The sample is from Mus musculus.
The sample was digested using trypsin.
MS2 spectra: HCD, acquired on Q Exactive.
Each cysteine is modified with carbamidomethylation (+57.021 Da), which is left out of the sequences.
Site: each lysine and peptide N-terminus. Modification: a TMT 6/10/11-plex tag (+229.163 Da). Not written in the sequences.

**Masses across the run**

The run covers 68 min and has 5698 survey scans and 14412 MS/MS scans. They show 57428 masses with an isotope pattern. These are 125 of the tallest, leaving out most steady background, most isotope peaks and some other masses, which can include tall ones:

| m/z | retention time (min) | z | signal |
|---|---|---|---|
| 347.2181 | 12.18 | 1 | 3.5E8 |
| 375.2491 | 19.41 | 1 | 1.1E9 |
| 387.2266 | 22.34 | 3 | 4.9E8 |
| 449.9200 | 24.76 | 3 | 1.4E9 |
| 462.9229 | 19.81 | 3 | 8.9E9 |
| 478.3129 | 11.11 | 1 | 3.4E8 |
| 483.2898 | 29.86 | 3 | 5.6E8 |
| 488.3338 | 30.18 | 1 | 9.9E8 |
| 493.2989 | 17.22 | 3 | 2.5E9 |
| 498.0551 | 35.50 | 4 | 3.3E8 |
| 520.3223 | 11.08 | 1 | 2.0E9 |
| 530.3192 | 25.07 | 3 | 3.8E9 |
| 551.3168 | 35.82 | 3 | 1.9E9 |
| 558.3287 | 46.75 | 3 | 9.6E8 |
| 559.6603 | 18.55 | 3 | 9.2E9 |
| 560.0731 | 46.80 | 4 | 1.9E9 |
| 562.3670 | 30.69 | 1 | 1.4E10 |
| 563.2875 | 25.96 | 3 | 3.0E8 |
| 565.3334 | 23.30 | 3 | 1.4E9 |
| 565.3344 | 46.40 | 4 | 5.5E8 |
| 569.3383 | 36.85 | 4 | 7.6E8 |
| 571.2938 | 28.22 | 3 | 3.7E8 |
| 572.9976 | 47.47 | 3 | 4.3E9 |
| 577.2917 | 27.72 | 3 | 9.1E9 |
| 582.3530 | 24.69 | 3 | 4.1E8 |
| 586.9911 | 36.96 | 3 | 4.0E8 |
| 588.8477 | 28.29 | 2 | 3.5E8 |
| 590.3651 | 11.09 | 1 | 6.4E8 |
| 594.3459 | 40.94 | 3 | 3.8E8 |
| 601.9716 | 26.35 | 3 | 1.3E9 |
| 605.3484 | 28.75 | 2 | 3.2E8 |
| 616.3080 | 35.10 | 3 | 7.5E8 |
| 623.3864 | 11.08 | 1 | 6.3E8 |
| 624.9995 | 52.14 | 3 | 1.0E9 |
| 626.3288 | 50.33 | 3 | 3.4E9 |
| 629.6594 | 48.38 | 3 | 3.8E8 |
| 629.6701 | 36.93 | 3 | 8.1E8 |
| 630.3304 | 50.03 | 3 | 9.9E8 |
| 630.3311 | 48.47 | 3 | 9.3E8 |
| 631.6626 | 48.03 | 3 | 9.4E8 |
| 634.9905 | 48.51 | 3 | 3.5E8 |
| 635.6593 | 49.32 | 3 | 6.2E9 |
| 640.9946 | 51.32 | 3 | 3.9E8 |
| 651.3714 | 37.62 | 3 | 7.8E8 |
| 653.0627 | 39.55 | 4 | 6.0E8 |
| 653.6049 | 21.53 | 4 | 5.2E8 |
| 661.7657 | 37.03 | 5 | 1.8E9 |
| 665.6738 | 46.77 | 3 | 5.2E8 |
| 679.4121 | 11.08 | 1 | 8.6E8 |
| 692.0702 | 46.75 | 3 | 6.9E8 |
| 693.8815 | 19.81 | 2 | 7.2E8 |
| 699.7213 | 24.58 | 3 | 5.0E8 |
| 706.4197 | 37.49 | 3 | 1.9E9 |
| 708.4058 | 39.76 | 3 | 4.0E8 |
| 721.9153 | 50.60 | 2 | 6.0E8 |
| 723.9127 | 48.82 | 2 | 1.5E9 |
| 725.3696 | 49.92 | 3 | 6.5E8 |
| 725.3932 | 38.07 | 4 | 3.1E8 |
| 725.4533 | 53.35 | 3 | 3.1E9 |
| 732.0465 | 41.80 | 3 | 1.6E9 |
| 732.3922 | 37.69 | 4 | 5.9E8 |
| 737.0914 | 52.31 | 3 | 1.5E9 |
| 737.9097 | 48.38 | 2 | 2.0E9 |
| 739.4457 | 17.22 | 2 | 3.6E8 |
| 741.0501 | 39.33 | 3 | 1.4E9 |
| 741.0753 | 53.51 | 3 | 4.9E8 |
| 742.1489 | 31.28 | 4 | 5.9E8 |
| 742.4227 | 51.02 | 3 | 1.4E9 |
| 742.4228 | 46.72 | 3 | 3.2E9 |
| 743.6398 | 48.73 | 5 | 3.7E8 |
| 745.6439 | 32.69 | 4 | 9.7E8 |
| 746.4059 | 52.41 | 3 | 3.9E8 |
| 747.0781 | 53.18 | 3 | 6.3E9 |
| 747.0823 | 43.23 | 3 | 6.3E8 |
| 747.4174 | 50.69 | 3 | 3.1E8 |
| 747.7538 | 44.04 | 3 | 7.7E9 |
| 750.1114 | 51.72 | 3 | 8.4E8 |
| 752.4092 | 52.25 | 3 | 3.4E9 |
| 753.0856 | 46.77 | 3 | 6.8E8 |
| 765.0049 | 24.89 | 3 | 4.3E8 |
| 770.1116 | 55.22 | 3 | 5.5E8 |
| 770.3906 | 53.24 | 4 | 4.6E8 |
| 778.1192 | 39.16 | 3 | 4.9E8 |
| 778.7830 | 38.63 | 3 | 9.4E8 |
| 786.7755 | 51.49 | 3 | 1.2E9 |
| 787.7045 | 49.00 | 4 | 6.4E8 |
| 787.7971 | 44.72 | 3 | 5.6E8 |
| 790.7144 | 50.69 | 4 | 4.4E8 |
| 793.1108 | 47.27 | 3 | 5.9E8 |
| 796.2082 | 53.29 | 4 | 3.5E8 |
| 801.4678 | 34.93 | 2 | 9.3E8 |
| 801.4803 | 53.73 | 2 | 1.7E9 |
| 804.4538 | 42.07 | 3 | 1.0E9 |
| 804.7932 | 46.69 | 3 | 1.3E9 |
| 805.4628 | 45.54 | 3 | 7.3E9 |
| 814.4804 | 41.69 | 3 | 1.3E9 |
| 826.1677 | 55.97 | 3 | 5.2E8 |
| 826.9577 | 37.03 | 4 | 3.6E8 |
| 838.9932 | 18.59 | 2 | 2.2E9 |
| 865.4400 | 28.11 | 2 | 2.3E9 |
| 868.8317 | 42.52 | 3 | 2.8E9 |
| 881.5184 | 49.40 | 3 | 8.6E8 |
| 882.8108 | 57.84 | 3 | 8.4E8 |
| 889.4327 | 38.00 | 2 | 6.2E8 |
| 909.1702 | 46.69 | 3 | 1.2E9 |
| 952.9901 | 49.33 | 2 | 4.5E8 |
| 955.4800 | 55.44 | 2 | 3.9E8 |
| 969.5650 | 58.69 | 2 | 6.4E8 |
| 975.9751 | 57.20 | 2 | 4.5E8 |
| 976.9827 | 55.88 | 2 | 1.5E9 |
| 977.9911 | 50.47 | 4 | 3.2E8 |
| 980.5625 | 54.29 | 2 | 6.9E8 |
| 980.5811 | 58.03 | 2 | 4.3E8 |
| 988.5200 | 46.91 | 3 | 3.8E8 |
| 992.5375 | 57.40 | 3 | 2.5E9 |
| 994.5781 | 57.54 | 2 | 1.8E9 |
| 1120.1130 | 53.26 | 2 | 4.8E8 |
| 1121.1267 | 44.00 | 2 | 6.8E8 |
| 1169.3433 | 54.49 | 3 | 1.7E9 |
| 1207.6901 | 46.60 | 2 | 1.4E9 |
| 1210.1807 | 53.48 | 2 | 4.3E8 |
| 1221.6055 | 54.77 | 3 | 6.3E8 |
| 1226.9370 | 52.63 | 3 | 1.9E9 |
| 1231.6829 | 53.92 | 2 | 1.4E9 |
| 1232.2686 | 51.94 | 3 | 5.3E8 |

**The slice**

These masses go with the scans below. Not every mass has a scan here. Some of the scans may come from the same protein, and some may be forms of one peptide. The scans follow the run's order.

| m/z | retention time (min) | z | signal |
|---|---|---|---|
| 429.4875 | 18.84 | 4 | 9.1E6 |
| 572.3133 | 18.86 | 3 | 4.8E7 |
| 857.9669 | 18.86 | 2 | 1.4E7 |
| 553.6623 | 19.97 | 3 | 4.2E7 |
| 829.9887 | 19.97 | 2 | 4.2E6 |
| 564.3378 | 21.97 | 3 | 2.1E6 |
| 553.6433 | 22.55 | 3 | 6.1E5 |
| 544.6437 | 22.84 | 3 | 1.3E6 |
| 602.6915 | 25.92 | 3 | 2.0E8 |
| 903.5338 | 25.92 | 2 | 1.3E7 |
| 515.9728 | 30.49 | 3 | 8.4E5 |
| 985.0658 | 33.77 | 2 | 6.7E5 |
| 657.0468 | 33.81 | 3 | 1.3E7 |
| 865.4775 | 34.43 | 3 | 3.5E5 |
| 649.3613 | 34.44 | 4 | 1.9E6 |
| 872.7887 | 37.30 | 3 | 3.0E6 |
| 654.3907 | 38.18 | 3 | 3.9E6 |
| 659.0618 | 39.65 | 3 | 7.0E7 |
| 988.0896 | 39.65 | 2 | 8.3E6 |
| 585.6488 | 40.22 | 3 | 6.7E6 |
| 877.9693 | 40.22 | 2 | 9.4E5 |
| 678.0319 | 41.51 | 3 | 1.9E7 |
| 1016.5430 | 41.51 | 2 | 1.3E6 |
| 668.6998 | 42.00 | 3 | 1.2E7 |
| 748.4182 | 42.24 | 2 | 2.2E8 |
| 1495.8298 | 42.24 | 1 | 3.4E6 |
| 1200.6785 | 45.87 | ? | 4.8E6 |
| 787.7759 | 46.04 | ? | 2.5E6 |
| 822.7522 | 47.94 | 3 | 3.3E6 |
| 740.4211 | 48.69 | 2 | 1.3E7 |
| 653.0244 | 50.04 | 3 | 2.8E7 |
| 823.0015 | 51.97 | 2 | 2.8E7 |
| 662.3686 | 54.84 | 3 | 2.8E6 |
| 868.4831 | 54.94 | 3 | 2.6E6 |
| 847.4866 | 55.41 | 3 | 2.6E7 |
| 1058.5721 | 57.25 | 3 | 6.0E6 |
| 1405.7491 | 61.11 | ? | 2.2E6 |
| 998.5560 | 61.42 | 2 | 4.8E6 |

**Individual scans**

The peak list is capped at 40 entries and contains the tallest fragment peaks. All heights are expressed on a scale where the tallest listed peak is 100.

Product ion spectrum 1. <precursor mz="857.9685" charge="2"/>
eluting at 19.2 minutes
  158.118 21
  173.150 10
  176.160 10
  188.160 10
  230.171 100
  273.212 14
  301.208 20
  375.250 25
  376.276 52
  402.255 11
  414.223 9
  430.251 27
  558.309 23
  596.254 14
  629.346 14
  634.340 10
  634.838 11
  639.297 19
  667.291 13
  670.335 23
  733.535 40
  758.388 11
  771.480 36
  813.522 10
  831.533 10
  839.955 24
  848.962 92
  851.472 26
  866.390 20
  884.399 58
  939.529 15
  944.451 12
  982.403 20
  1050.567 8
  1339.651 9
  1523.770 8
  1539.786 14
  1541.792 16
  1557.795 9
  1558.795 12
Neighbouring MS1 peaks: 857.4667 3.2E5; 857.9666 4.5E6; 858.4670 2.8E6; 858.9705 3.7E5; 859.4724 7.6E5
Interpreted peaks:
mz,ion
230.171,whole tag
273.212,a1
301.208,b1
376.276,y1
402.255,a2
430.251,b2
558.309,b3
629.346,b4
634.340,y7-H2O^2
634.838,y7-NH3^2
670.335,b8^2
733.535,y2
758.388,b5
848.962,precursor-H2O^2
939.529,y4-H2O
982.403,b7
1339.651,b8
Match: AEQAEADKK with a calcium ion in place of two protons (+37.947 Da); the site is not settled (90%)
From: Tropomyosin alpha-1 chain (Tpm1, P58771) (or a close relative)

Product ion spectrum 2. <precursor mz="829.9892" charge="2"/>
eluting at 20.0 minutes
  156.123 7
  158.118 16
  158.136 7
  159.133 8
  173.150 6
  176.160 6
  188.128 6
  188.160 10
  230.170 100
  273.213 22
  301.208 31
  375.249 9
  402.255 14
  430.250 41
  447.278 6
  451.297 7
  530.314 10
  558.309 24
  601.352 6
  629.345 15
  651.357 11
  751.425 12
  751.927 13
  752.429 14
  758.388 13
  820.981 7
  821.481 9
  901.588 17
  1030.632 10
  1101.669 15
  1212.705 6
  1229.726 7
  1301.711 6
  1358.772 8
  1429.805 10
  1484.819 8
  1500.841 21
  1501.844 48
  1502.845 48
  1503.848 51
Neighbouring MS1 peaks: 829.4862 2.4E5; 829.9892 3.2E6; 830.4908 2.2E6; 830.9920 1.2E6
Relative to scan 1, this peptide measures about 55.96 Da lighter. The peaks in common include that scan's b1, b2, b3, b4 and b5.
Interpreted peaks:
mz,ion
230.170,whole tag
273.213,a1
301.208,b1
402.255,a2
430.250,b2
451.297,y4^2
530.314,a3
558.309,b3
601.352,a4
629.345,b4
758.388,b5
820.981,precursor-H2O^2
821.481,precursor-NH3^2
901.588,y4
1030.632,y5
1101.669,y6
1212.705,y7-NH3
1229.726,y7
1358.772,y8
Match: AEQAEAD[-18.0106]KK (90%)
From: Tropomyosin alpha-1 chain (Tpm1, P58771) (or a close relative)

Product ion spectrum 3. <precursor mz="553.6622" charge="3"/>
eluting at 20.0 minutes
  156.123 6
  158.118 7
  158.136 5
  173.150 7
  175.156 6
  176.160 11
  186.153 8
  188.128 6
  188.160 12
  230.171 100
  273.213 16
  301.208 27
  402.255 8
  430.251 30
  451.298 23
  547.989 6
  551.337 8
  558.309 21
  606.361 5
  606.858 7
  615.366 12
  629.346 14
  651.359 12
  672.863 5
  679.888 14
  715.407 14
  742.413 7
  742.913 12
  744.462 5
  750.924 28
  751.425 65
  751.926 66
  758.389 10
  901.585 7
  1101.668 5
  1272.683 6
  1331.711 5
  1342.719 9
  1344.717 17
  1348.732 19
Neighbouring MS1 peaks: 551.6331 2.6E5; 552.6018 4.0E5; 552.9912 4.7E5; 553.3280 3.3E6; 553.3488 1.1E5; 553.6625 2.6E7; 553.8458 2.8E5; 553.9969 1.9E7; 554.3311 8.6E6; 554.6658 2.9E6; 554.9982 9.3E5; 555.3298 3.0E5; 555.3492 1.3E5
The same neutral mass as scan 2, in a different charge state and at about the same time. The peaks in common include that scan's b1, b2, b3, b4, b5, y4, y4^2 and y6.
Interpreted peaks:
mz,ion
230.171,whole tag
273.213,a1
301.208,b1
402.255,a2
430.251,b2
451.298,y4^2
547.989,precursor-NH3^3
551.337,y6^2
558.309,b3
606.361,y7-H2O^2
606.858,y7-NH3^2
615.366,y7^2
629.346,b4
679.888,y8^2
758.389,b5
901.585,y4
1101.668,y6
Match: AEQAEAD[-18.0106]KK (90%)
From: Tropomyosin alpha-1 chain (Tpm1, P58771) (or a close relative)

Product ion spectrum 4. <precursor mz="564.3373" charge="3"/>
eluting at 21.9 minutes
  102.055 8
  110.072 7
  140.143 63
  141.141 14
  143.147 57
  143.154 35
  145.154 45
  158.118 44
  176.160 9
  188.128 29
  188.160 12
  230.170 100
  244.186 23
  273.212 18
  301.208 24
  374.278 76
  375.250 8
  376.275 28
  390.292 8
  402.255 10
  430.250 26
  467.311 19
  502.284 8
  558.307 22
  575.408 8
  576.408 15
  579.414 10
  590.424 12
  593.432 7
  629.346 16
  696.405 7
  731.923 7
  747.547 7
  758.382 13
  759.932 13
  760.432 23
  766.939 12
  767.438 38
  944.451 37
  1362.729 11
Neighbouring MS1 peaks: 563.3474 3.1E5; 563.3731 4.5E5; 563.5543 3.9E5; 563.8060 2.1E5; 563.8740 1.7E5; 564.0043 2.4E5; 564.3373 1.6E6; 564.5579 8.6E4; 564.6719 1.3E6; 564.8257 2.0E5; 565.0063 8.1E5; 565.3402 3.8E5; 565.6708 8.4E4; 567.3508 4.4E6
Interpreted peaks: no assignments
Match: unassigned

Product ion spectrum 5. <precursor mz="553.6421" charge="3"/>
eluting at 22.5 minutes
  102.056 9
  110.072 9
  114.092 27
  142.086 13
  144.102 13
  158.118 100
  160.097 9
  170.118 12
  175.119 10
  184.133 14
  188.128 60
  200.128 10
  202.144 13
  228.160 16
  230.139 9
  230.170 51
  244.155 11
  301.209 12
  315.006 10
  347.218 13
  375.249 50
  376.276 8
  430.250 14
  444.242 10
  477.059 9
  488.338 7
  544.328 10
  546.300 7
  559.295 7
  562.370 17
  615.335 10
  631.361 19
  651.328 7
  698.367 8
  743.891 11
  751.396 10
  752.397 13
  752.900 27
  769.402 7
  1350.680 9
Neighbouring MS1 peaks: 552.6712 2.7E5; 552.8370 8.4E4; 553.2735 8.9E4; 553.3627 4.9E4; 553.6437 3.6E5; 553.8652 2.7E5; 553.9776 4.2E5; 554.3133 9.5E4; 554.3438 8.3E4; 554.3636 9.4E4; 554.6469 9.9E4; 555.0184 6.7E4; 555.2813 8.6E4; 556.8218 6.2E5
Interpreted peaks:
mz,ion
102.056,Imm-E
230.170,whole tag
301.209,b1
376.276,y1
430.250,b2
544.328,y3-H2O
559.295,b3
615.335,y9^2
631.361,y4
698.367,b4-NH3
769.402,b5-NH3
Match: AEERAELS[-18.0106]EGK (20%); AEERAELSE[-18.0106]GK (20%)
Same sequence; the site is what is uncertain.
From: Tropomyosin alpha-1 chain (Tpm1, P58771), if the peptide is right

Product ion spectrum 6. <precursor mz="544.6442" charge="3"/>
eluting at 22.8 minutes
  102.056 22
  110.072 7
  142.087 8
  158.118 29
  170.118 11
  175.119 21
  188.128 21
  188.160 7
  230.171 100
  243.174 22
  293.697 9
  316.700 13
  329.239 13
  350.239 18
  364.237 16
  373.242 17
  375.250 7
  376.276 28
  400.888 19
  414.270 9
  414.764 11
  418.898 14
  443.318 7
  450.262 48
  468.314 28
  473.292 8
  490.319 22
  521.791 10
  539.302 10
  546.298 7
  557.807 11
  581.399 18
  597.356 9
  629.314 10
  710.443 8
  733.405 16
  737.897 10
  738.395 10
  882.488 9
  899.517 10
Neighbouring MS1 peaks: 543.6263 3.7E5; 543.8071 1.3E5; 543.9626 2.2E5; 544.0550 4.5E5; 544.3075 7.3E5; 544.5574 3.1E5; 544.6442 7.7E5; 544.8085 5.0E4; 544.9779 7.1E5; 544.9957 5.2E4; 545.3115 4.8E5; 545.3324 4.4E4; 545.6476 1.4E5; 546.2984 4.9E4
Interpreted peaks:
mz,ion
102.056,Imm-E
230.171,whole tag
243.174,b2^2
329.239,b1
364.237,b4^2
376.276,y1
450.262,b6^2
468.314,b2-NH3
473.292,y2-NH3
490.319,y2
581.399,b3-NH3
710.443,b4-NH3
733.405,y4
882.488,b6-NH3
899.517,b6
Match: VRIEGDNENK (99%)
From: RNA-binding protein FXR1 (Fxr1, Q61584)

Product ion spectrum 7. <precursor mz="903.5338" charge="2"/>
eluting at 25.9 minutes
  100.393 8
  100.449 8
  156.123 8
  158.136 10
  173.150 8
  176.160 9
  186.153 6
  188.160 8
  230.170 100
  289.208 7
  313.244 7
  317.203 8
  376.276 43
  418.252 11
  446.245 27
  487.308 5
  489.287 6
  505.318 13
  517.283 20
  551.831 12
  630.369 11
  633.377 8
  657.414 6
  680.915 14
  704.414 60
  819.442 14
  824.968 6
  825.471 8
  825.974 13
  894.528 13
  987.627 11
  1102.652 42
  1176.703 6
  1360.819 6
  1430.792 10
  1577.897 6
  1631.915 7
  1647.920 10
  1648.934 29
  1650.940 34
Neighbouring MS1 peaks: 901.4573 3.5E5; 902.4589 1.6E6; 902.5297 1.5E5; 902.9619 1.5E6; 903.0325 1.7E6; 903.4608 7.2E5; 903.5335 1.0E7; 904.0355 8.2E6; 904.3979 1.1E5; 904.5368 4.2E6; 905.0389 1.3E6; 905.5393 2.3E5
Interpreted peaks:
mz,ion
230.170,whole tag
289.208,a1
317.203,b1
376.276,y1
418.252,a2
446.245,b2
487.308,y2-H2O
489.287,a3
505.318,y2
517.283,b3
551.831,b6^2
630.369,b4
633.377,y3
657.414,int. ALKD
680.915,y8^2
704.414,y4
819.442,y5
894.528,precursor-H2O^2
987.627,b5
1102.652,b6
1176.703,y6
1360.819,y8
1430.792,b9
Match: SEALKDAQEK (99%)
From: Tropomyosin alpha-1 chain (Tpm1, P58771) (or a close relative)

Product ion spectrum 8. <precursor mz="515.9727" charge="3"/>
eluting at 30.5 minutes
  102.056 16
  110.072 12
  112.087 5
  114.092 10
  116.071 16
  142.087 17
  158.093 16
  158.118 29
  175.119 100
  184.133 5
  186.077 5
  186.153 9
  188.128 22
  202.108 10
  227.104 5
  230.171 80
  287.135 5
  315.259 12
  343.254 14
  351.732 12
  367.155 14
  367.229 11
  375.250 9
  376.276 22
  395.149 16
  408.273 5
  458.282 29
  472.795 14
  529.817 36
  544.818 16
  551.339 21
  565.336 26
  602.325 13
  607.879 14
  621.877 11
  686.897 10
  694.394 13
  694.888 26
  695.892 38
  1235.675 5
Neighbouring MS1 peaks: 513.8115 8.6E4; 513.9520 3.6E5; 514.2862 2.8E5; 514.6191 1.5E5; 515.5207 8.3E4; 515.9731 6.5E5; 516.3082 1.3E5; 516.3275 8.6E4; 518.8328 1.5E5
Interpreted peaks: no assignments
Match: no reliable match

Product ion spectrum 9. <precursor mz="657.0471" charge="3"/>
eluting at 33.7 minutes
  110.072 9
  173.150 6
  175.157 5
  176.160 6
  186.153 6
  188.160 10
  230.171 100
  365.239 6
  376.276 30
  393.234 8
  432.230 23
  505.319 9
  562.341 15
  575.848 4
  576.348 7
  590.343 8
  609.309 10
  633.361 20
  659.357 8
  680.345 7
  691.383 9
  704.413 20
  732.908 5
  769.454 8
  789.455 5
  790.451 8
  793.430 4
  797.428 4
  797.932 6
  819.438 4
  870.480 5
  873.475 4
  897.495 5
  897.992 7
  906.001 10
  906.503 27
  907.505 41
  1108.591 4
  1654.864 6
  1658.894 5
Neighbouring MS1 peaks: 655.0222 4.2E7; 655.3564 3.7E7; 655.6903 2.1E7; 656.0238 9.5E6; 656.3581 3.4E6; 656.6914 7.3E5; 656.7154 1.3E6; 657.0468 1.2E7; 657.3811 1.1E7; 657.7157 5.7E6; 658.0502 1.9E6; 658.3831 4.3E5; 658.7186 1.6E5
Relative to scan 7, this peptide measures about 163.07 Da heavier. Recurring here: that scan's y1, y2, y4 and y5. Moved by the same mass, divided by the ion's charge: scan 7's b2 to 609.309 (b3 here), b3 to 680.345 (b4 here), b4 to 793.430 (b5 here), b6^2 to 633.361 (b7^2 here).
Interpreted peaks:
mz,ion
230.171,whole tag
365.239,a1
376.276,y1
393.234,b1
505.319,y2
575.848,b6^2
609.309,b3
633.361,b7^2
680.345,b4
704.413,y4
732.908,b9^2
793.430,b5
797.428,b10^2
797.932,b10^2 M+1
819.438,y5
Match: YSEALKDAQEK (99%)
From: Tropomyosin alpha-1 chain (Tpm1, P58771) (or a close relative)

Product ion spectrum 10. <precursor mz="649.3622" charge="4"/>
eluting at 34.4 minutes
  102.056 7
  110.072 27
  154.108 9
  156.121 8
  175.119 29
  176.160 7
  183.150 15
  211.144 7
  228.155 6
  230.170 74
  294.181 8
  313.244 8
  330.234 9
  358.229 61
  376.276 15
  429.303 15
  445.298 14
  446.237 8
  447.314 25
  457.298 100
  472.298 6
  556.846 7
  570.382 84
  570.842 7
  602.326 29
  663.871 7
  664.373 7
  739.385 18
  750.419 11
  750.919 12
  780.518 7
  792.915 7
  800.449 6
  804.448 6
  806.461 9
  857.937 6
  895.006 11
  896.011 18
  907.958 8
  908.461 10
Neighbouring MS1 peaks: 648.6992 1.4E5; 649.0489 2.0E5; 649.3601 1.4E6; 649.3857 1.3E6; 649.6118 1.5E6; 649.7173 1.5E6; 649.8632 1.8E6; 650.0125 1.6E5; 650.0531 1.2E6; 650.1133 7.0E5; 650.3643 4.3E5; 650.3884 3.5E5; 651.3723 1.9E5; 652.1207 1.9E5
Interpreted peaks:
mz,ion
102.056,Imm-E
110.072,Imm-H
175.119,y1
183.150,int. IP-CO
211.144,int. IP
230.170,whole tag
330.234,a1
358.229,b1
429.303,a2
446.237,y4
457.298,b2
570.382,b3
602.326,y6
663.871,y10^2
664.373,y10^2 M+1
739.385,y7
780.518,b5
792.915,y12^2
907.958,y14^2
908.461,y14^2 M+1
Match: QVIPLTEEEKTEHGVAAER (99%)
From: Acyl-coenzyme A thioesterase 11 (Acot11, Q8VHQ9)

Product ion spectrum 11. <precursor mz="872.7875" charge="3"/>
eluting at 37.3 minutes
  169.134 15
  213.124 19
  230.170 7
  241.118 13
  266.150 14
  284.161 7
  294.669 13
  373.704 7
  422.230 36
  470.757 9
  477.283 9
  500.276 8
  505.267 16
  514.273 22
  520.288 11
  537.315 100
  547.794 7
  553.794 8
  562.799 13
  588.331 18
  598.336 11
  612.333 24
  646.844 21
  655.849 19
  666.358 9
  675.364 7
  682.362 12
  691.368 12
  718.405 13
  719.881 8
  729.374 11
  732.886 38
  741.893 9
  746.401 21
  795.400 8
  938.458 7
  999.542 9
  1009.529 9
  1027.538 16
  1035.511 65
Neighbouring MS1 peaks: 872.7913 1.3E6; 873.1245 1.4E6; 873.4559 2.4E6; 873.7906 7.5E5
Interpreted peaks:
mz,ion
213.124,int. PE[+14.0157]-CO
230.170,whole tag
241.118,int. PE[+14.0157]
266.150,int. APP
284.161,int. SPV
294.669,b3^2
373.704,b5^2
422.230,b6^2
470.757,b7^2
505.267,b8-H2O^2
514.273,b8^2
520.288,y5-NH3
537.315,y5
553.794,b9-H2O^2
562.799,b9^2
588.331,b3
612.333,b10^2
646.844,b11-H2O^2
655.849,b11^2
666.358,y6
675.364,b4
682.362,b12-H2O^2
691.368,b12^2
718.405,a5
729.374,b5-NH3
732.886,b13-H2O^2
741.893,b13^2
746.401,b5
795.400,y7
938.458,y8
999.542,a8
1009.529,b8-H2O
1027.538,b8
1035.511,y9
Match: RSDSAPPSPVSATVPE[+14.0157]EEPPAPR (80%); RSDSAPPSPVSATVPEE[+14.0157]EPPAPR (5%)
Same sequence; the site is what is uncertain.
From: Junctophilin-2 (Jph2, Q9ET78)

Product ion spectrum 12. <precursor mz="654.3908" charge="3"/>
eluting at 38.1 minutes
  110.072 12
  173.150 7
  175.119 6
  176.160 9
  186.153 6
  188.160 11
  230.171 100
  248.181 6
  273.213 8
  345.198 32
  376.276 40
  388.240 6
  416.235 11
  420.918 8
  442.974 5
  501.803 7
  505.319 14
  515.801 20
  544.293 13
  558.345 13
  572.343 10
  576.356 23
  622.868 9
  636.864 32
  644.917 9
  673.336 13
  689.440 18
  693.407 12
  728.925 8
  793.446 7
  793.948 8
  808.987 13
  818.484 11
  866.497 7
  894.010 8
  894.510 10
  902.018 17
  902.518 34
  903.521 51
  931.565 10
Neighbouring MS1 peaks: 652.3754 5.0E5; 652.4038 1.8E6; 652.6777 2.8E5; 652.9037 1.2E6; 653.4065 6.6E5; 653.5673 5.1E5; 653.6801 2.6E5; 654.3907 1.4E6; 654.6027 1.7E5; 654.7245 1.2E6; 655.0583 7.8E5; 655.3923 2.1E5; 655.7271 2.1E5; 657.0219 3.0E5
Interpreted peaks:
mz,ion
230.171,whole tag
345.198,b1
376.276,y1
388.240,a2
416.235,b2
505.319,y2
515.801,b5^2
544.293,b3
558.345,y3-H2O
572.343,b6^2
576.356,y3
636.864,b7^2
644.917,y7^2
673.336,b4
689.440,y4
693.407,b8^2
728.925,b9^2
793.446,b10^2
793.948,b10^2 M+1
808.987,y10^2
818.484,y5
931.565,y6
Match: DAQEKLELAEK (99%)
From: Tropomyosin alpha-1 chain (Tpm1, P58771) (or a close relative)

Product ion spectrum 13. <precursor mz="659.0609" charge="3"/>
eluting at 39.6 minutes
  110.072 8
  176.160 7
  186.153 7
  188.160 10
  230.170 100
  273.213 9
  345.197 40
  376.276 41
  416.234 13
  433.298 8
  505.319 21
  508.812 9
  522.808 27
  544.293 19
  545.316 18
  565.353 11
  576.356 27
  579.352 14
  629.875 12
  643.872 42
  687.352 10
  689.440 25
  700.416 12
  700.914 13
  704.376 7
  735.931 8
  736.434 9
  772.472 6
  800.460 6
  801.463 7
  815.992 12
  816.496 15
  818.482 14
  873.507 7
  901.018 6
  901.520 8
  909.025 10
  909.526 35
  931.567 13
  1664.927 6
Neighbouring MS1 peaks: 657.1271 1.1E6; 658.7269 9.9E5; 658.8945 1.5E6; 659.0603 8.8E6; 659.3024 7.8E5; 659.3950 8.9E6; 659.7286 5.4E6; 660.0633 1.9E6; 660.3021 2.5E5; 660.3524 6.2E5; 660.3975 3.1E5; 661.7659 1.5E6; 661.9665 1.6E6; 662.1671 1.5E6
Against scan 12, the neutral mass is about 14.01 Da heavier. Shared peaks include scan 12's b2, b3, y1, y2, y3, y4, y5 and y6. Moved by the same mass, divided by the ion's charge: scan 12's b4 to 687.352, b5^2 to 522.808, b6^2 to 579.352, b7^2 to 643.872, b8^2 to 700.416.
Interpreted peaks:
mz,ion
230.170,whole tag
345.197,b1
376.276,y1
416.234,b2
505.319,y2
522.808,b5^2
544.293,b3
576.356,y3
579.352,b6^2
643.872,b7^2
687.352,b4
689.440,y4
700.416,b8^2
700.914,b8^2 M+1
735.931,b9^2
736.434,b9^2 M+1
800.460,b10^2
801.463,y5-NH3
815.992,y10^2
816.496,y10^2 M+1
818.482,y5
931.567,y6
Match: DAQE[+14.0157]KLELAEK (90%)
From: Tropomyosin alpha-1 chain (Tpm1, P58771) (or a close relative)

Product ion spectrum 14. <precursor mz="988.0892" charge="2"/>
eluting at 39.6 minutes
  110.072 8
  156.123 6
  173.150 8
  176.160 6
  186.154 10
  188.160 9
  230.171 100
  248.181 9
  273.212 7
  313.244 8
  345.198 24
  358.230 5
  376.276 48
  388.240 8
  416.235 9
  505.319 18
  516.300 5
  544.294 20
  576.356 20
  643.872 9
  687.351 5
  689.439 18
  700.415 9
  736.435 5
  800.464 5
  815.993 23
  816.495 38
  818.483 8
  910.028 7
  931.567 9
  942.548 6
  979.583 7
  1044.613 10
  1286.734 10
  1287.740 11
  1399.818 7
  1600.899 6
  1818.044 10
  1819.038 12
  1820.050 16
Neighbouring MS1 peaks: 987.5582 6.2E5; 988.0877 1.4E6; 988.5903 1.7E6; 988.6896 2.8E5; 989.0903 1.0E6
Same neutral mass as scan 13, at another charge and at about the same time. Shared peaks include scan 13's b8^2, y1, y2, y3, y4, y5, y6 and y10^2.
Interpreted peaks:
mz,ion
230.171,whole tag
345.198,b1
376.276,y1
388.240,a2
416.235,b2
505.319,y2
516.300,a3
544.294,b3
576.356,y3
643.872,b7^2
687.351,b4
689.439,y4
700.415,b8^2
815.993,y10^2
816.495,y10^2 M+1
818.483,y5
931.567,y6
979.583,precursor-NH3^2
1044.613,b5
1286.734,b7
1287.740,b7 M+1
1399.818,b8
Match: DAQE[+14.0157]KLELAEK (90%)
From: Tropomyosin alpha-1 chain (Tpm1, P58771) (or a close relative)

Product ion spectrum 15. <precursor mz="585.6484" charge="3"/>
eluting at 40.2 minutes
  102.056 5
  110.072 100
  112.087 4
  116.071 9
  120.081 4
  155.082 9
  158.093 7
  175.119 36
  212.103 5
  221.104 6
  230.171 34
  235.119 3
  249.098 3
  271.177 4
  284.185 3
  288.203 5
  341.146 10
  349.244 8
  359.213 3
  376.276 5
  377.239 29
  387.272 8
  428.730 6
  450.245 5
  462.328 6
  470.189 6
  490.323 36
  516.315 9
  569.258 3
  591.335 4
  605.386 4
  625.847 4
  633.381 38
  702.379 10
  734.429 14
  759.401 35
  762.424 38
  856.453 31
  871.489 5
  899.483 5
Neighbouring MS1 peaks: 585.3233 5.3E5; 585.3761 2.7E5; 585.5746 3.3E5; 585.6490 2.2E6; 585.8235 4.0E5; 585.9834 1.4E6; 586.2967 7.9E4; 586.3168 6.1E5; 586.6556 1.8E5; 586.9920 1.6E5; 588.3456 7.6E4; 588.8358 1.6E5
Interpreted peaks:
mz,ion
102.056,Imm-E
110.072,Imm-H
112.087,Imm-R-NH3
120.081,Imm-F
155.082,int. PG
158.093,y1-NH3
175.119,y1
212.103,int. PGG
230.171,whole tag
235.119,int. HP
271.177,y2-NH3
288.203,y2
341.146,int. PGGE
349.244,a1
377.239,b1
387.272,y3
428.730,y8^2
450.245,b5^2
462.328,a2
470.189,int. PGGEE
490.323,b2
516.315,y4
569.258,int. PGGEEV
605.386,a3
633.381,b3
702.379,y6
734.429,a4
759.401,y7
762.424,b4
856.453,y8
871.489,a5
899.483,b5
Match: FLE[+14.0157]EHPGGEEVLR (90%)
From: Cytochrome b5 (Cyb5a, P56395)

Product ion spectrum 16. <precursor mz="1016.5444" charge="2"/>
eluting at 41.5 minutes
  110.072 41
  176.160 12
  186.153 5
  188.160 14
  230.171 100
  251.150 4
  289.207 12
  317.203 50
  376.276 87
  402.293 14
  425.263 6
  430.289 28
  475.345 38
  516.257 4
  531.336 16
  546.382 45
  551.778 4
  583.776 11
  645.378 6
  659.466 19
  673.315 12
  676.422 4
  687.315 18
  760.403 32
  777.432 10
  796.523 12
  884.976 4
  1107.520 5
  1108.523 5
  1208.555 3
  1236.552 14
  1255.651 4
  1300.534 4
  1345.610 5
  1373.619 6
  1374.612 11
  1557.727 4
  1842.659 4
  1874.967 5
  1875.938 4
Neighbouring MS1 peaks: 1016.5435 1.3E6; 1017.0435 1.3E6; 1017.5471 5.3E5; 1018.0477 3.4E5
Interpreted peaks:
mz,ion
110.072,Imm-H
230.171,whole tag
251.150,int. HL
289.207,a1
317.203,b1
376.276,y1
402.293,a2
430.289,b2
475.345,y2
531.336,b3
546.382,y3
645.378,b4
659.466,y4
687.315,b9^2
760.403,b5
796.523,y5
1107.520,b7
1108.523,b7 M+1
1236.552,b8
1255.651,y8-NH3
1373.619,b9
1557.727,b11
Match: SLTNDW[+31.9898]EEHLAVK (85%)
From: Heat shock protein HSP 90-alpha (Hsp90aa1, P07901)

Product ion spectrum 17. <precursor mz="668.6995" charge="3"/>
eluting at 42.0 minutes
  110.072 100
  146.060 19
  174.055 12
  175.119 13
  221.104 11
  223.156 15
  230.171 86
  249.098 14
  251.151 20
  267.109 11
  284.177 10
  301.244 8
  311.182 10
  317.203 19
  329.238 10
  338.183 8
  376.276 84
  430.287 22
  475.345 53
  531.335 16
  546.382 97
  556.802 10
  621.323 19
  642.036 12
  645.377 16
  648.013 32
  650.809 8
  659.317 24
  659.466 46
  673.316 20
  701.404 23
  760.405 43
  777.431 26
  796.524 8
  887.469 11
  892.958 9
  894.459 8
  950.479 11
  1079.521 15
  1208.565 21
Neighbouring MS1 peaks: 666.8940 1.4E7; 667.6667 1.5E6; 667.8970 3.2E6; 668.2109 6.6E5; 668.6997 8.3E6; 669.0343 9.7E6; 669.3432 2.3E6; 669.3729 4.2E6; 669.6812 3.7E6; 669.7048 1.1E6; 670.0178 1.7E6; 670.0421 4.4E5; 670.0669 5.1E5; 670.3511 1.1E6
Against scan 16, the neutral mass is about 28.00 Da lighter. Shared peaks include scan 16's b3, b4, b5, y1, y2, y3, y4 and y5. Moved by the same mass, divided by the ion's charge: scan 16's b7 to 1079.521, b8 to 1208.565, b9^2 to 673.316.
Interpreted peaks:
mz,ion
110.072,Imm-H
223.156,int. HL-CO
230.171,whole tag
249.098,int. EH-H2O
251.151,int. HL
267.109,int. EH
317.203,b1
376.276,y1
430.287,b2
475.345,y2
531.335,b3
546.382,y3
645.377,b4
659.466,y4
673.316,b9^2
760.405,b5
796.524,y5
950.479,b6
1079.521,b7
1208.565,b8
Match: SLTNDW[+3.9949]EEHLAVK (90%)
From: Heat shock protein HSP 90-alpha (Hsp90aa1, P07901)

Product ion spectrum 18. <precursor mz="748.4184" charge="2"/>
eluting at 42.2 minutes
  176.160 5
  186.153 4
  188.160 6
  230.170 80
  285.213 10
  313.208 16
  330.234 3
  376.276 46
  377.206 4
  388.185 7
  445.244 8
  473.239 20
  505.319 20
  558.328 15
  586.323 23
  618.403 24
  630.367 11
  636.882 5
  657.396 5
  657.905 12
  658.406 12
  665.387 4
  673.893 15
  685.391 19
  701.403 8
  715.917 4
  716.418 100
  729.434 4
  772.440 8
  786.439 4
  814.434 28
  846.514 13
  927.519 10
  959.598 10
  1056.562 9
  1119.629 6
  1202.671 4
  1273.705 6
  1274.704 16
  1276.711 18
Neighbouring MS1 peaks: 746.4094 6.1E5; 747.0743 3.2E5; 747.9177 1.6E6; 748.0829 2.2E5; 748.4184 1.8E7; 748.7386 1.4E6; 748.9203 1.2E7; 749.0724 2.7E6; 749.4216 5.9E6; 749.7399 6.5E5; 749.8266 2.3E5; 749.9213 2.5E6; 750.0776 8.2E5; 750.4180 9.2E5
Interpreted peaks:
mz,ion
230.170,whole tag
376.276,y1
377.206,b1
473.239,b2-CH4SO
505.319,y2
586.323,b3-CH4SO
618.403,y3
685.391,b4-CH4SO
716.418,precursor-CH4SO^2
729.434,y4-H2O
814.434,b5-CH4SO
846.514,y5
927.519,b6-CH4SO
959.598,y6
1056.562,b7-CH4SO
1119.629,y7
Match: M[+15.9949]CLVEIEK (99%)
From: NADH-ubiquinone oxidoreductase 75 kDa subunit, mitochondrial (Ndufs1, Q91VD9)

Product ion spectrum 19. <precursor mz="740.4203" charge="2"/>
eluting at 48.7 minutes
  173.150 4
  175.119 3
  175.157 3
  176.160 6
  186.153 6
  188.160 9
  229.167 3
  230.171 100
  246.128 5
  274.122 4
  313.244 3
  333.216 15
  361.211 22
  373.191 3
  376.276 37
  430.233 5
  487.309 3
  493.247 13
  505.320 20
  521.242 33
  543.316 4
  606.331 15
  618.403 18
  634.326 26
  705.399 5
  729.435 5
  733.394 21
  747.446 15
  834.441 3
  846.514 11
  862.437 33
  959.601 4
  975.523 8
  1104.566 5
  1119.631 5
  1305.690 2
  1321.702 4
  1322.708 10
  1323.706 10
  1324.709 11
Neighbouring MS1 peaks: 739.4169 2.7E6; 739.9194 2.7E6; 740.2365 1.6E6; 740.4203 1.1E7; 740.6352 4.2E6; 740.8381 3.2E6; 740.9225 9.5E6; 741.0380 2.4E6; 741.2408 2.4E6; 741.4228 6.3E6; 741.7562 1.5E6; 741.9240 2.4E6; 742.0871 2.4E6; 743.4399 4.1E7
Against scan 18, the neutral mass is about 16.00 Da lighter. Recurring here: scan 18's y1, y2, y3, y5, y6 and y7. Moved by the same mass: that scan's b1 to 361.211.
Interpreted peaks:
mz,ion
230.171,whole tag
246.128,int. CL-CO
274.122,int. CL
333.216,a1
361.211,b1
373.191,int. CLV
376.276,y1
487.309,y2-H2O
493.247,a2
505.320,y2
521.242,b2
606.331,a3
618.403,y3
634.326,b3
705.399,a4
729.435,y4-H2O
733.394,b4
747.446,y4
834.441,a5
846.514,y5
862.437,b5
959.601,y6
975.523,b6
1104.566,b7
1119.631,y7
Match: MCLVEIEK (99%)
From: NADH-ubiquinone oxidoreductase 75 kDa subunit, mitochondrial (Ndufs1, Q91VD9)

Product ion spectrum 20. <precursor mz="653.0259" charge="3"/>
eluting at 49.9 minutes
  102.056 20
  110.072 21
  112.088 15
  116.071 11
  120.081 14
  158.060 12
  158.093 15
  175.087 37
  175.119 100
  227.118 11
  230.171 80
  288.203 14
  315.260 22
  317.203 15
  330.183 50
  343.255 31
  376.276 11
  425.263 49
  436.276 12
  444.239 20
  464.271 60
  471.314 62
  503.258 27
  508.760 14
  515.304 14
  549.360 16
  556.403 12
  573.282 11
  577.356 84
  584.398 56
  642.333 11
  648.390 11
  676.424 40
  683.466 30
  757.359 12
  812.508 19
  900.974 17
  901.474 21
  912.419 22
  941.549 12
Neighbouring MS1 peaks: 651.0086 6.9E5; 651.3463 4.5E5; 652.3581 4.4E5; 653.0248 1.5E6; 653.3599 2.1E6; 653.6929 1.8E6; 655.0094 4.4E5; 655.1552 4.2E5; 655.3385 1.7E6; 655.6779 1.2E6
Interpreted peaks:
mz,ion
102.056,Imm-E
112.088,Imm-R-NH3
158.093,y1-NH3
175.119,y1
230.171,whole tag
315.260,a1
330.183,y5^2
343.255,b1
444.239,y7^2
471.314,b2
503.258,y4
508.760,y8^2
556.403,a3
573.282,y9^2
584.398,b3
642.333,y5-NH3
683.466,b4
757.359,y6-NH3
812.508,b5
941.549,b6
Match: IQLVEEELDRAQER (99%)
From: Tropomyosin alpha-1 chain (Tpm1, P58771) (or a close relative)

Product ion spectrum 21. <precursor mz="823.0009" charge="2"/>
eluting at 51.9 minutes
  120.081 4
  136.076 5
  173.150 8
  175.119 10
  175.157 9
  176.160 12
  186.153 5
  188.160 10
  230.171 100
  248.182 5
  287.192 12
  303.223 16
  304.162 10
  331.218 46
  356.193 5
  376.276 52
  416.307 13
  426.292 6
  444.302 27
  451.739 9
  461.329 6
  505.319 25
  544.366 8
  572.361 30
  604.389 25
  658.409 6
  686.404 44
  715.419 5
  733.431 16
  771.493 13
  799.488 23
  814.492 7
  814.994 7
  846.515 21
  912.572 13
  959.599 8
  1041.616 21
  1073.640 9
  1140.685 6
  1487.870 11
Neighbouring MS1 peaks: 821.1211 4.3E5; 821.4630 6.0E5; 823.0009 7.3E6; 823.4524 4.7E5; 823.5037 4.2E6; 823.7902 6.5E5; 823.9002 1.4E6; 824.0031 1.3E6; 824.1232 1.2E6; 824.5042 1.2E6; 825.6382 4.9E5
Interpreted peaks:
mz,ion
230.171,whole tag
303.223,a1
331.218,b1
356.193,int. LQN
376.276,y1
416.307,a2
426.292,b2-H2O
444.302,b2
505.319,y2
544.366,a3
572.361,b3
604.389,y3
658.409,a4
686.404,b4
715.419,y4-H2O
733.431,y4
771.493,a5
799.488,b5
814.492,precursor-NH3^2
814.994,precursor-NH3^2 M+1
846.515,y5
912.572,b6
959.599,y6
1041.616,b7
1073.640,y7
1140.685,b8
Match: TLQNILEVEK (99%)
From: Glycolipid transfer protein (Gltp, Q9JL62)

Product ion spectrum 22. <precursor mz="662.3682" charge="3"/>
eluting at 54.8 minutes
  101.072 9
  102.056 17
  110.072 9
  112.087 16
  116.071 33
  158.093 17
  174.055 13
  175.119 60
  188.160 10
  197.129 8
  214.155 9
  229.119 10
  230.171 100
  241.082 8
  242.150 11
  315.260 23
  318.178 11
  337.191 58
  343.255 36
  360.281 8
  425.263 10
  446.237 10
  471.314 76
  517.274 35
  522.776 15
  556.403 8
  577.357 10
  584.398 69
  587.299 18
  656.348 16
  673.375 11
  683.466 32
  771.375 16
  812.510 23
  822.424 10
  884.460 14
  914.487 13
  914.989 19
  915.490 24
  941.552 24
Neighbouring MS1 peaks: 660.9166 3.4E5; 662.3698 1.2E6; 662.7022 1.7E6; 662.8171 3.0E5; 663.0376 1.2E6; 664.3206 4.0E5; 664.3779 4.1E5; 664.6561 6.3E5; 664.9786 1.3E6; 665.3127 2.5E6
Against scan 20, this peptide measures about 28.03 Da heavier. Shared peaks include that scan's b1, b2, b3, b4, b5, b6 and y1. Shifted by that mass, divided by the ion's charge: that scan's y8^2 to 522.776, y9^2 to 587.299.
Interpreted peaks:
mz,ion
101.072,Imm-Q
102.056,Imm-E
112.087,Imm-R-NH3
158.093,y1-NH3
175.119,y1
214.155,int. QL-CO
229.119,int. VE
230.171,whole tag
242.150,int. QL
315.260,a1
318.178,y2
337.191,y5^2
343.255,b1
446.237,y3
471.314,b2
517.274,y4
522.776,y8^2
556.403,a3
584.398,b3
587.299,y9^2
656.348,y5-NH3
673.375,y5
683.466,b4
771.375,y6-NH3
812.510,b5
884.460,y7-NH3
941.552,b6
Match: IQLVEEE[+14.0157]LDRAQE[+14.0157]R (85%)
From: Tropomyosin alpha-1 chain (Tpm1, P58771) (or a close relative)

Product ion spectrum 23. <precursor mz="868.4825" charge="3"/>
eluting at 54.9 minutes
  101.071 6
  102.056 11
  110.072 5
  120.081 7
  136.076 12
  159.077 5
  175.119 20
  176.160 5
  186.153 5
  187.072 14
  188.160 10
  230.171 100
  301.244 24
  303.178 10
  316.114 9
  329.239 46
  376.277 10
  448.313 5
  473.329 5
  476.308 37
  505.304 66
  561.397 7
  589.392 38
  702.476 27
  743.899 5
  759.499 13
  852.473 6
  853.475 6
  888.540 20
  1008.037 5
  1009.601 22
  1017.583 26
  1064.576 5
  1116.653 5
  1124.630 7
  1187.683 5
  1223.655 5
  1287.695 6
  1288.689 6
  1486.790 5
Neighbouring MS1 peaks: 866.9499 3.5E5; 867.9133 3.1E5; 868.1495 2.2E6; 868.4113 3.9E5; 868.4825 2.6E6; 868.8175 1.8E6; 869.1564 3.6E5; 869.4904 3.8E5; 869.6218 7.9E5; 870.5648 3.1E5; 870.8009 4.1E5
Interpreted peaks:
mz,ion
101.071,Imm-Q
102.056,Imm-E
120.081,Imm-F
136.076,Imm-Y
159.077,int. GE-CO
175.119,y1
187.072,int. GE
230.171,whole tag
301.244,a1
316.114,int. GEE
329.239,b1
448.313,a2
476.308,b2
505.304,y7^2
561.397,a3
589.392,b3
702.476,b4
743.899,y11^2
759.499,b5
888.540,b6
1009.601,y7
1017.583,b7
1116.653,b8
1124.630,y8
1187.683,b9
1287.695,y9
1288.689,y9 M+1
1486.790,y11
Match: VFLLGEEVAQYDGAYKVSR picked at isotope +1 (99%)
From: Pyruvate dehydrogenase E1 component subunit beta, mitochondrial (Pdhb, Q9D051)

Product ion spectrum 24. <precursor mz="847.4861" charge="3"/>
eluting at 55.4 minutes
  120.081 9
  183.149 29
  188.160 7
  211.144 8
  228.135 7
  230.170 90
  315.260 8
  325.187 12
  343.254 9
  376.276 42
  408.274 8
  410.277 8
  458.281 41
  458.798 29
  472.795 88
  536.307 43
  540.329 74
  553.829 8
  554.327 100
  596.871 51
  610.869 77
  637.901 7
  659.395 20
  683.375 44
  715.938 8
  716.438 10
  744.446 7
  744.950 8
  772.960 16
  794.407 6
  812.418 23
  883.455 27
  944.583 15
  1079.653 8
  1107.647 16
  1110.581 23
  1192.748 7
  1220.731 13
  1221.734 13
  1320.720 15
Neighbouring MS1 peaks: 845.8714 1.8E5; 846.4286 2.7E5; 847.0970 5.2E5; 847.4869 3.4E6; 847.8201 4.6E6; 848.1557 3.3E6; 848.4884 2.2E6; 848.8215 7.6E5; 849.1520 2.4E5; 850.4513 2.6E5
Interpreted peaks:
mz,ion
120.081,Imm-F
183.149,int. LP-CO
211.144,int. LP
228.135,int. IGG
230.170,whole tag
315.260,a1
325.187,int. PIGG
343.254,b1
376.276,y1
408.274,b3^2
458.281,b2
472.795,b4^2
536.307,y2
554.327,b5^2
610.869,b6^2
659.395,b7^2
683.375,y3
715.938,b8^2
716.438,b8^2 M+1
744.446,b9^2
744.950,b9^2 M+1
772.960,b10^2
794.407,y4-H2O
812.418,y4
883.455,y5
944.583,b4
1079.653,a5
1107.647,b5
1110.581,y8
1220.731,b6
1221.734,b6 M+1
1320.720,y10
Match: LDKEYLPIGGLAEFCK (99%)
From: Aspartate aminotransferase, mitochondrial (Got2, P05202)

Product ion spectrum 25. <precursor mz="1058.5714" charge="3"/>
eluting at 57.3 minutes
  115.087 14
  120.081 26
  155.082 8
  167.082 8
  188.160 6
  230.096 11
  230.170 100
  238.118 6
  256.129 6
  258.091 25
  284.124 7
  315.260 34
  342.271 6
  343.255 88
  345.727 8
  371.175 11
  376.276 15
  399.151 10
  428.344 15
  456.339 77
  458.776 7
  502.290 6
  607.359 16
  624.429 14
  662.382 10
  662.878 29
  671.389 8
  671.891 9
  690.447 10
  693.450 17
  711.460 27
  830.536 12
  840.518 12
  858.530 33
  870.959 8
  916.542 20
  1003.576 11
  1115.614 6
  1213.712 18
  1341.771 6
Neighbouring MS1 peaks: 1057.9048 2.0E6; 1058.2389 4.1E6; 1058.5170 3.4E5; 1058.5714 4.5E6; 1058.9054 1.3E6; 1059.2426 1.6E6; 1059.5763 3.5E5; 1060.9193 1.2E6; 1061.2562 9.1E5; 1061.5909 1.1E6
Interpreted peaks:
mz,ion
120.081,Imm-F
155.082,int. GP
230.096,int. PC-CO
230.170,whole tag
238.118,int. PAS-H2O
256.129,int. PAS
258.091,int. PC
284.124,int. PGE
315.260,a1
343.255,b1
345.727,y4^2
371.175,int. PCI
376.276,y1
399.151,int. PGED
428.344,a2
456.339,b2
458.776,y6^2
502.290,y7^2
607.359,y9^2
624.429,b4
662.382,y10-H2O^2
662.878,y10-NH3^2
671.389,y10^2
671.891,y10^2 M+1
690.447,y4
693.450,b5-H2O
711.460,b5
830.536,a6
840.518,b6-H2O
858.530,b6
916.542,y6
1003.576,y7
1115.614,b8
1213.712,y9
1341.771,y10
Match: LLPASFPCIFGPGEDQPLSPEASRK picked at isotope +2 (99%)
From: 5-oxoprolinase (Oplah, Q8K010)

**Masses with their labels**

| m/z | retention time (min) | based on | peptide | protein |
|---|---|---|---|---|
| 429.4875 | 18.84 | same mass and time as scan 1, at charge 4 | AEQAEADKK and a calcium ion in place of two protons (+37.947 Da), position not fixed by the fragments | Tpm1 (or a close relative) |
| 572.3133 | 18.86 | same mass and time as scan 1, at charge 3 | AEQAEADKK + a calcium ion in place of two protons (+37.947 Da) (site open) | Tpm1 (or a close relative) |
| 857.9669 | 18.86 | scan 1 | AEQAEADKK plus a calcium ion in place of two protons (+37.947 Da), site not determined | Tpm1 (or a close relative) |
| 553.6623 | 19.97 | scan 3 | AEQAEAD[-18.0106]KK | Tpm1 (or a close relative) |
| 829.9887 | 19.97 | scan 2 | AEQAEAD[-18.0106]KK | Tpm1 (or a close relative) |
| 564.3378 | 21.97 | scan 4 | no label | - |
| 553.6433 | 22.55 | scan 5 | AEERAELS[-18.0106]EGK (only a guess) | Tpm1, if the peptide is right |
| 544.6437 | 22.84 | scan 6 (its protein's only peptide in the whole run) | VRIEGDNENK | Fxr1 (rests on one peptide) |
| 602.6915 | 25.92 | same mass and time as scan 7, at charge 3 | SEALKDAQEK | Tpm1 (or a close relative) |
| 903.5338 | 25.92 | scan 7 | SEALKDAQEK | Tpm1 (or a close relative) |
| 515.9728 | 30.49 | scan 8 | no label | - |
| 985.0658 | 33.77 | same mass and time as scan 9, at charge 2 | YSEALKDAQEK | Tpm1 (or a close relative) |
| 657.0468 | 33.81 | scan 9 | YSEALKDAQEK | Tpm1 (or a close relative) |
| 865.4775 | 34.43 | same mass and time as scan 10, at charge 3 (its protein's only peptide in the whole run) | QVIPLTEEEKTEHGVAAER | Acot11 (rests on one peptide) |
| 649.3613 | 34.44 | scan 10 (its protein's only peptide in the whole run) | QVIPLTEEEKTEHGVAAER | Acot11 (rests on one peptide) |
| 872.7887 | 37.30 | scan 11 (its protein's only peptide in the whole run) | RSDSAPPSPVSATVPE[+14.0157]EEPPAPR (site uncertain) | Jph2 (rests on one peptide) |
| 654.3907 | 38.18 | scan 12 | DAQEKLELAEK | Tpm1 (or a close relative) |
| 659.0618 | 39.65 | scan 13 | DAQE[+14.0157]KLELAEK | Tpm1 (or a close relative) |
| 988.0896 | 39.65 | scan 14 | DAQE[+14.0157]KLELAEK | Tpm1 (or a close relative) |
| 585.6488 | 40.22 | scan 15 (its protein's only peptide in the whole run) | FLE[+14.0157]EHPGGEEVLR | Cyb5a (rests on one peptide) |
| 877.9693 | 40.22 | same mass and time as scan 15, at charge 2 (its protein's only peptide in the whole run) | FLE[+14.0157]EHPGGEEVLR | Cyb5a (rests on one peptide) |
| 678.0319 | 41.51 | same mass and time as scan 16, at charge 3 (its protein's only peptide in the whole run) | SLTNDW[+31.9898]EEHLAVK | Hsp90aa1 (rests on one peptide) |
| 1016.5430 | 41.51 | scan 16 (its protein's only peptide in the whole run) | SLTNDW[+31.9898]EEHLAVK | Hsp90aa1 (rests on one peptide) |
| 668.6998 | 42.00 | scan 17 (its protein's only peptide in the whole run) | SLTNDW[+3.9949]EEHLAVK | Hsp90aa1 (rests on one peptide) |
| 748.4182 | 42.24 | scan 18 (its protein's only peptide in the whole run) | M[+15.9949]CLVEIEK | Ndufs1 (rests on one peptide) |
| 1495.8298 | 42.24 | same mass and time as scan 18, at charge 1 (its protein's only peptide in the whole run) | M[+15.9949]CLVEIEK | Ndufs1 (rests on one peptide) |
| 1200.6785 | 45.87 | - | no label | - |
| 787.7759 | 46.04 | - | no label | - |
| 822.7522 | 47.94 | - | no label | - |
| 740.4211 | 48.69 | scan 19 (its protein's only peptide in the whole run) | MCLVEIEK | Ndufs1 (rests on one peptide) |
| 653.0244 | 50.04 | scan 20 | IQLVEEELDRAQER | Tpm1 (or a close relative) |
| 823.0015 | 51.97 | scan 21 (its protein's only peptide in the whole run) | TLQNILEVEK | Gltp (rests on one peptide) |
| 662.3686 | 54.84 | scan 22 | IQLVEEE[+14.0157]LDRAQE[+14.0157]R | Tpm1 (or a close relative) |
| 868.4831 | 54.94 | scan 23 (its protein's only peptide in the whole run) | VFLLGEEVAQYDGAYKVSR picked at isotope +1 | Pdhb (rests on one peptide) |
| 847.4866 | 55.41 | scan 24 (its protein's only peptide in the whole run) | LDKEYLPIGGLAEFCK | Got2 (rests on one peptide) |
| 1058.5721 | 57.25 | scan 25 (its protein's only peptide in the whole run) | LLPASFPCIFGPGEDQPLSPEASRK picked at isotope +2 | Oplah (rests on one peptide) |
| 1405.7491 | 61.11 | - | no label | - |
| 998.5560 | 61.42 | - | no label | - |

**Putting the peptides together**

- Scans 1, 2, 3, 7, 9, 12, 13, 14, 20 and 22: 5 peptides of Tropomyosin alpha-1 chain (Tpm1, P58771). These scans cover residues 22-30, 60-76 and 92-105 of its 284 residues. Each could also come from a close relative. Scan 5 may belong here too.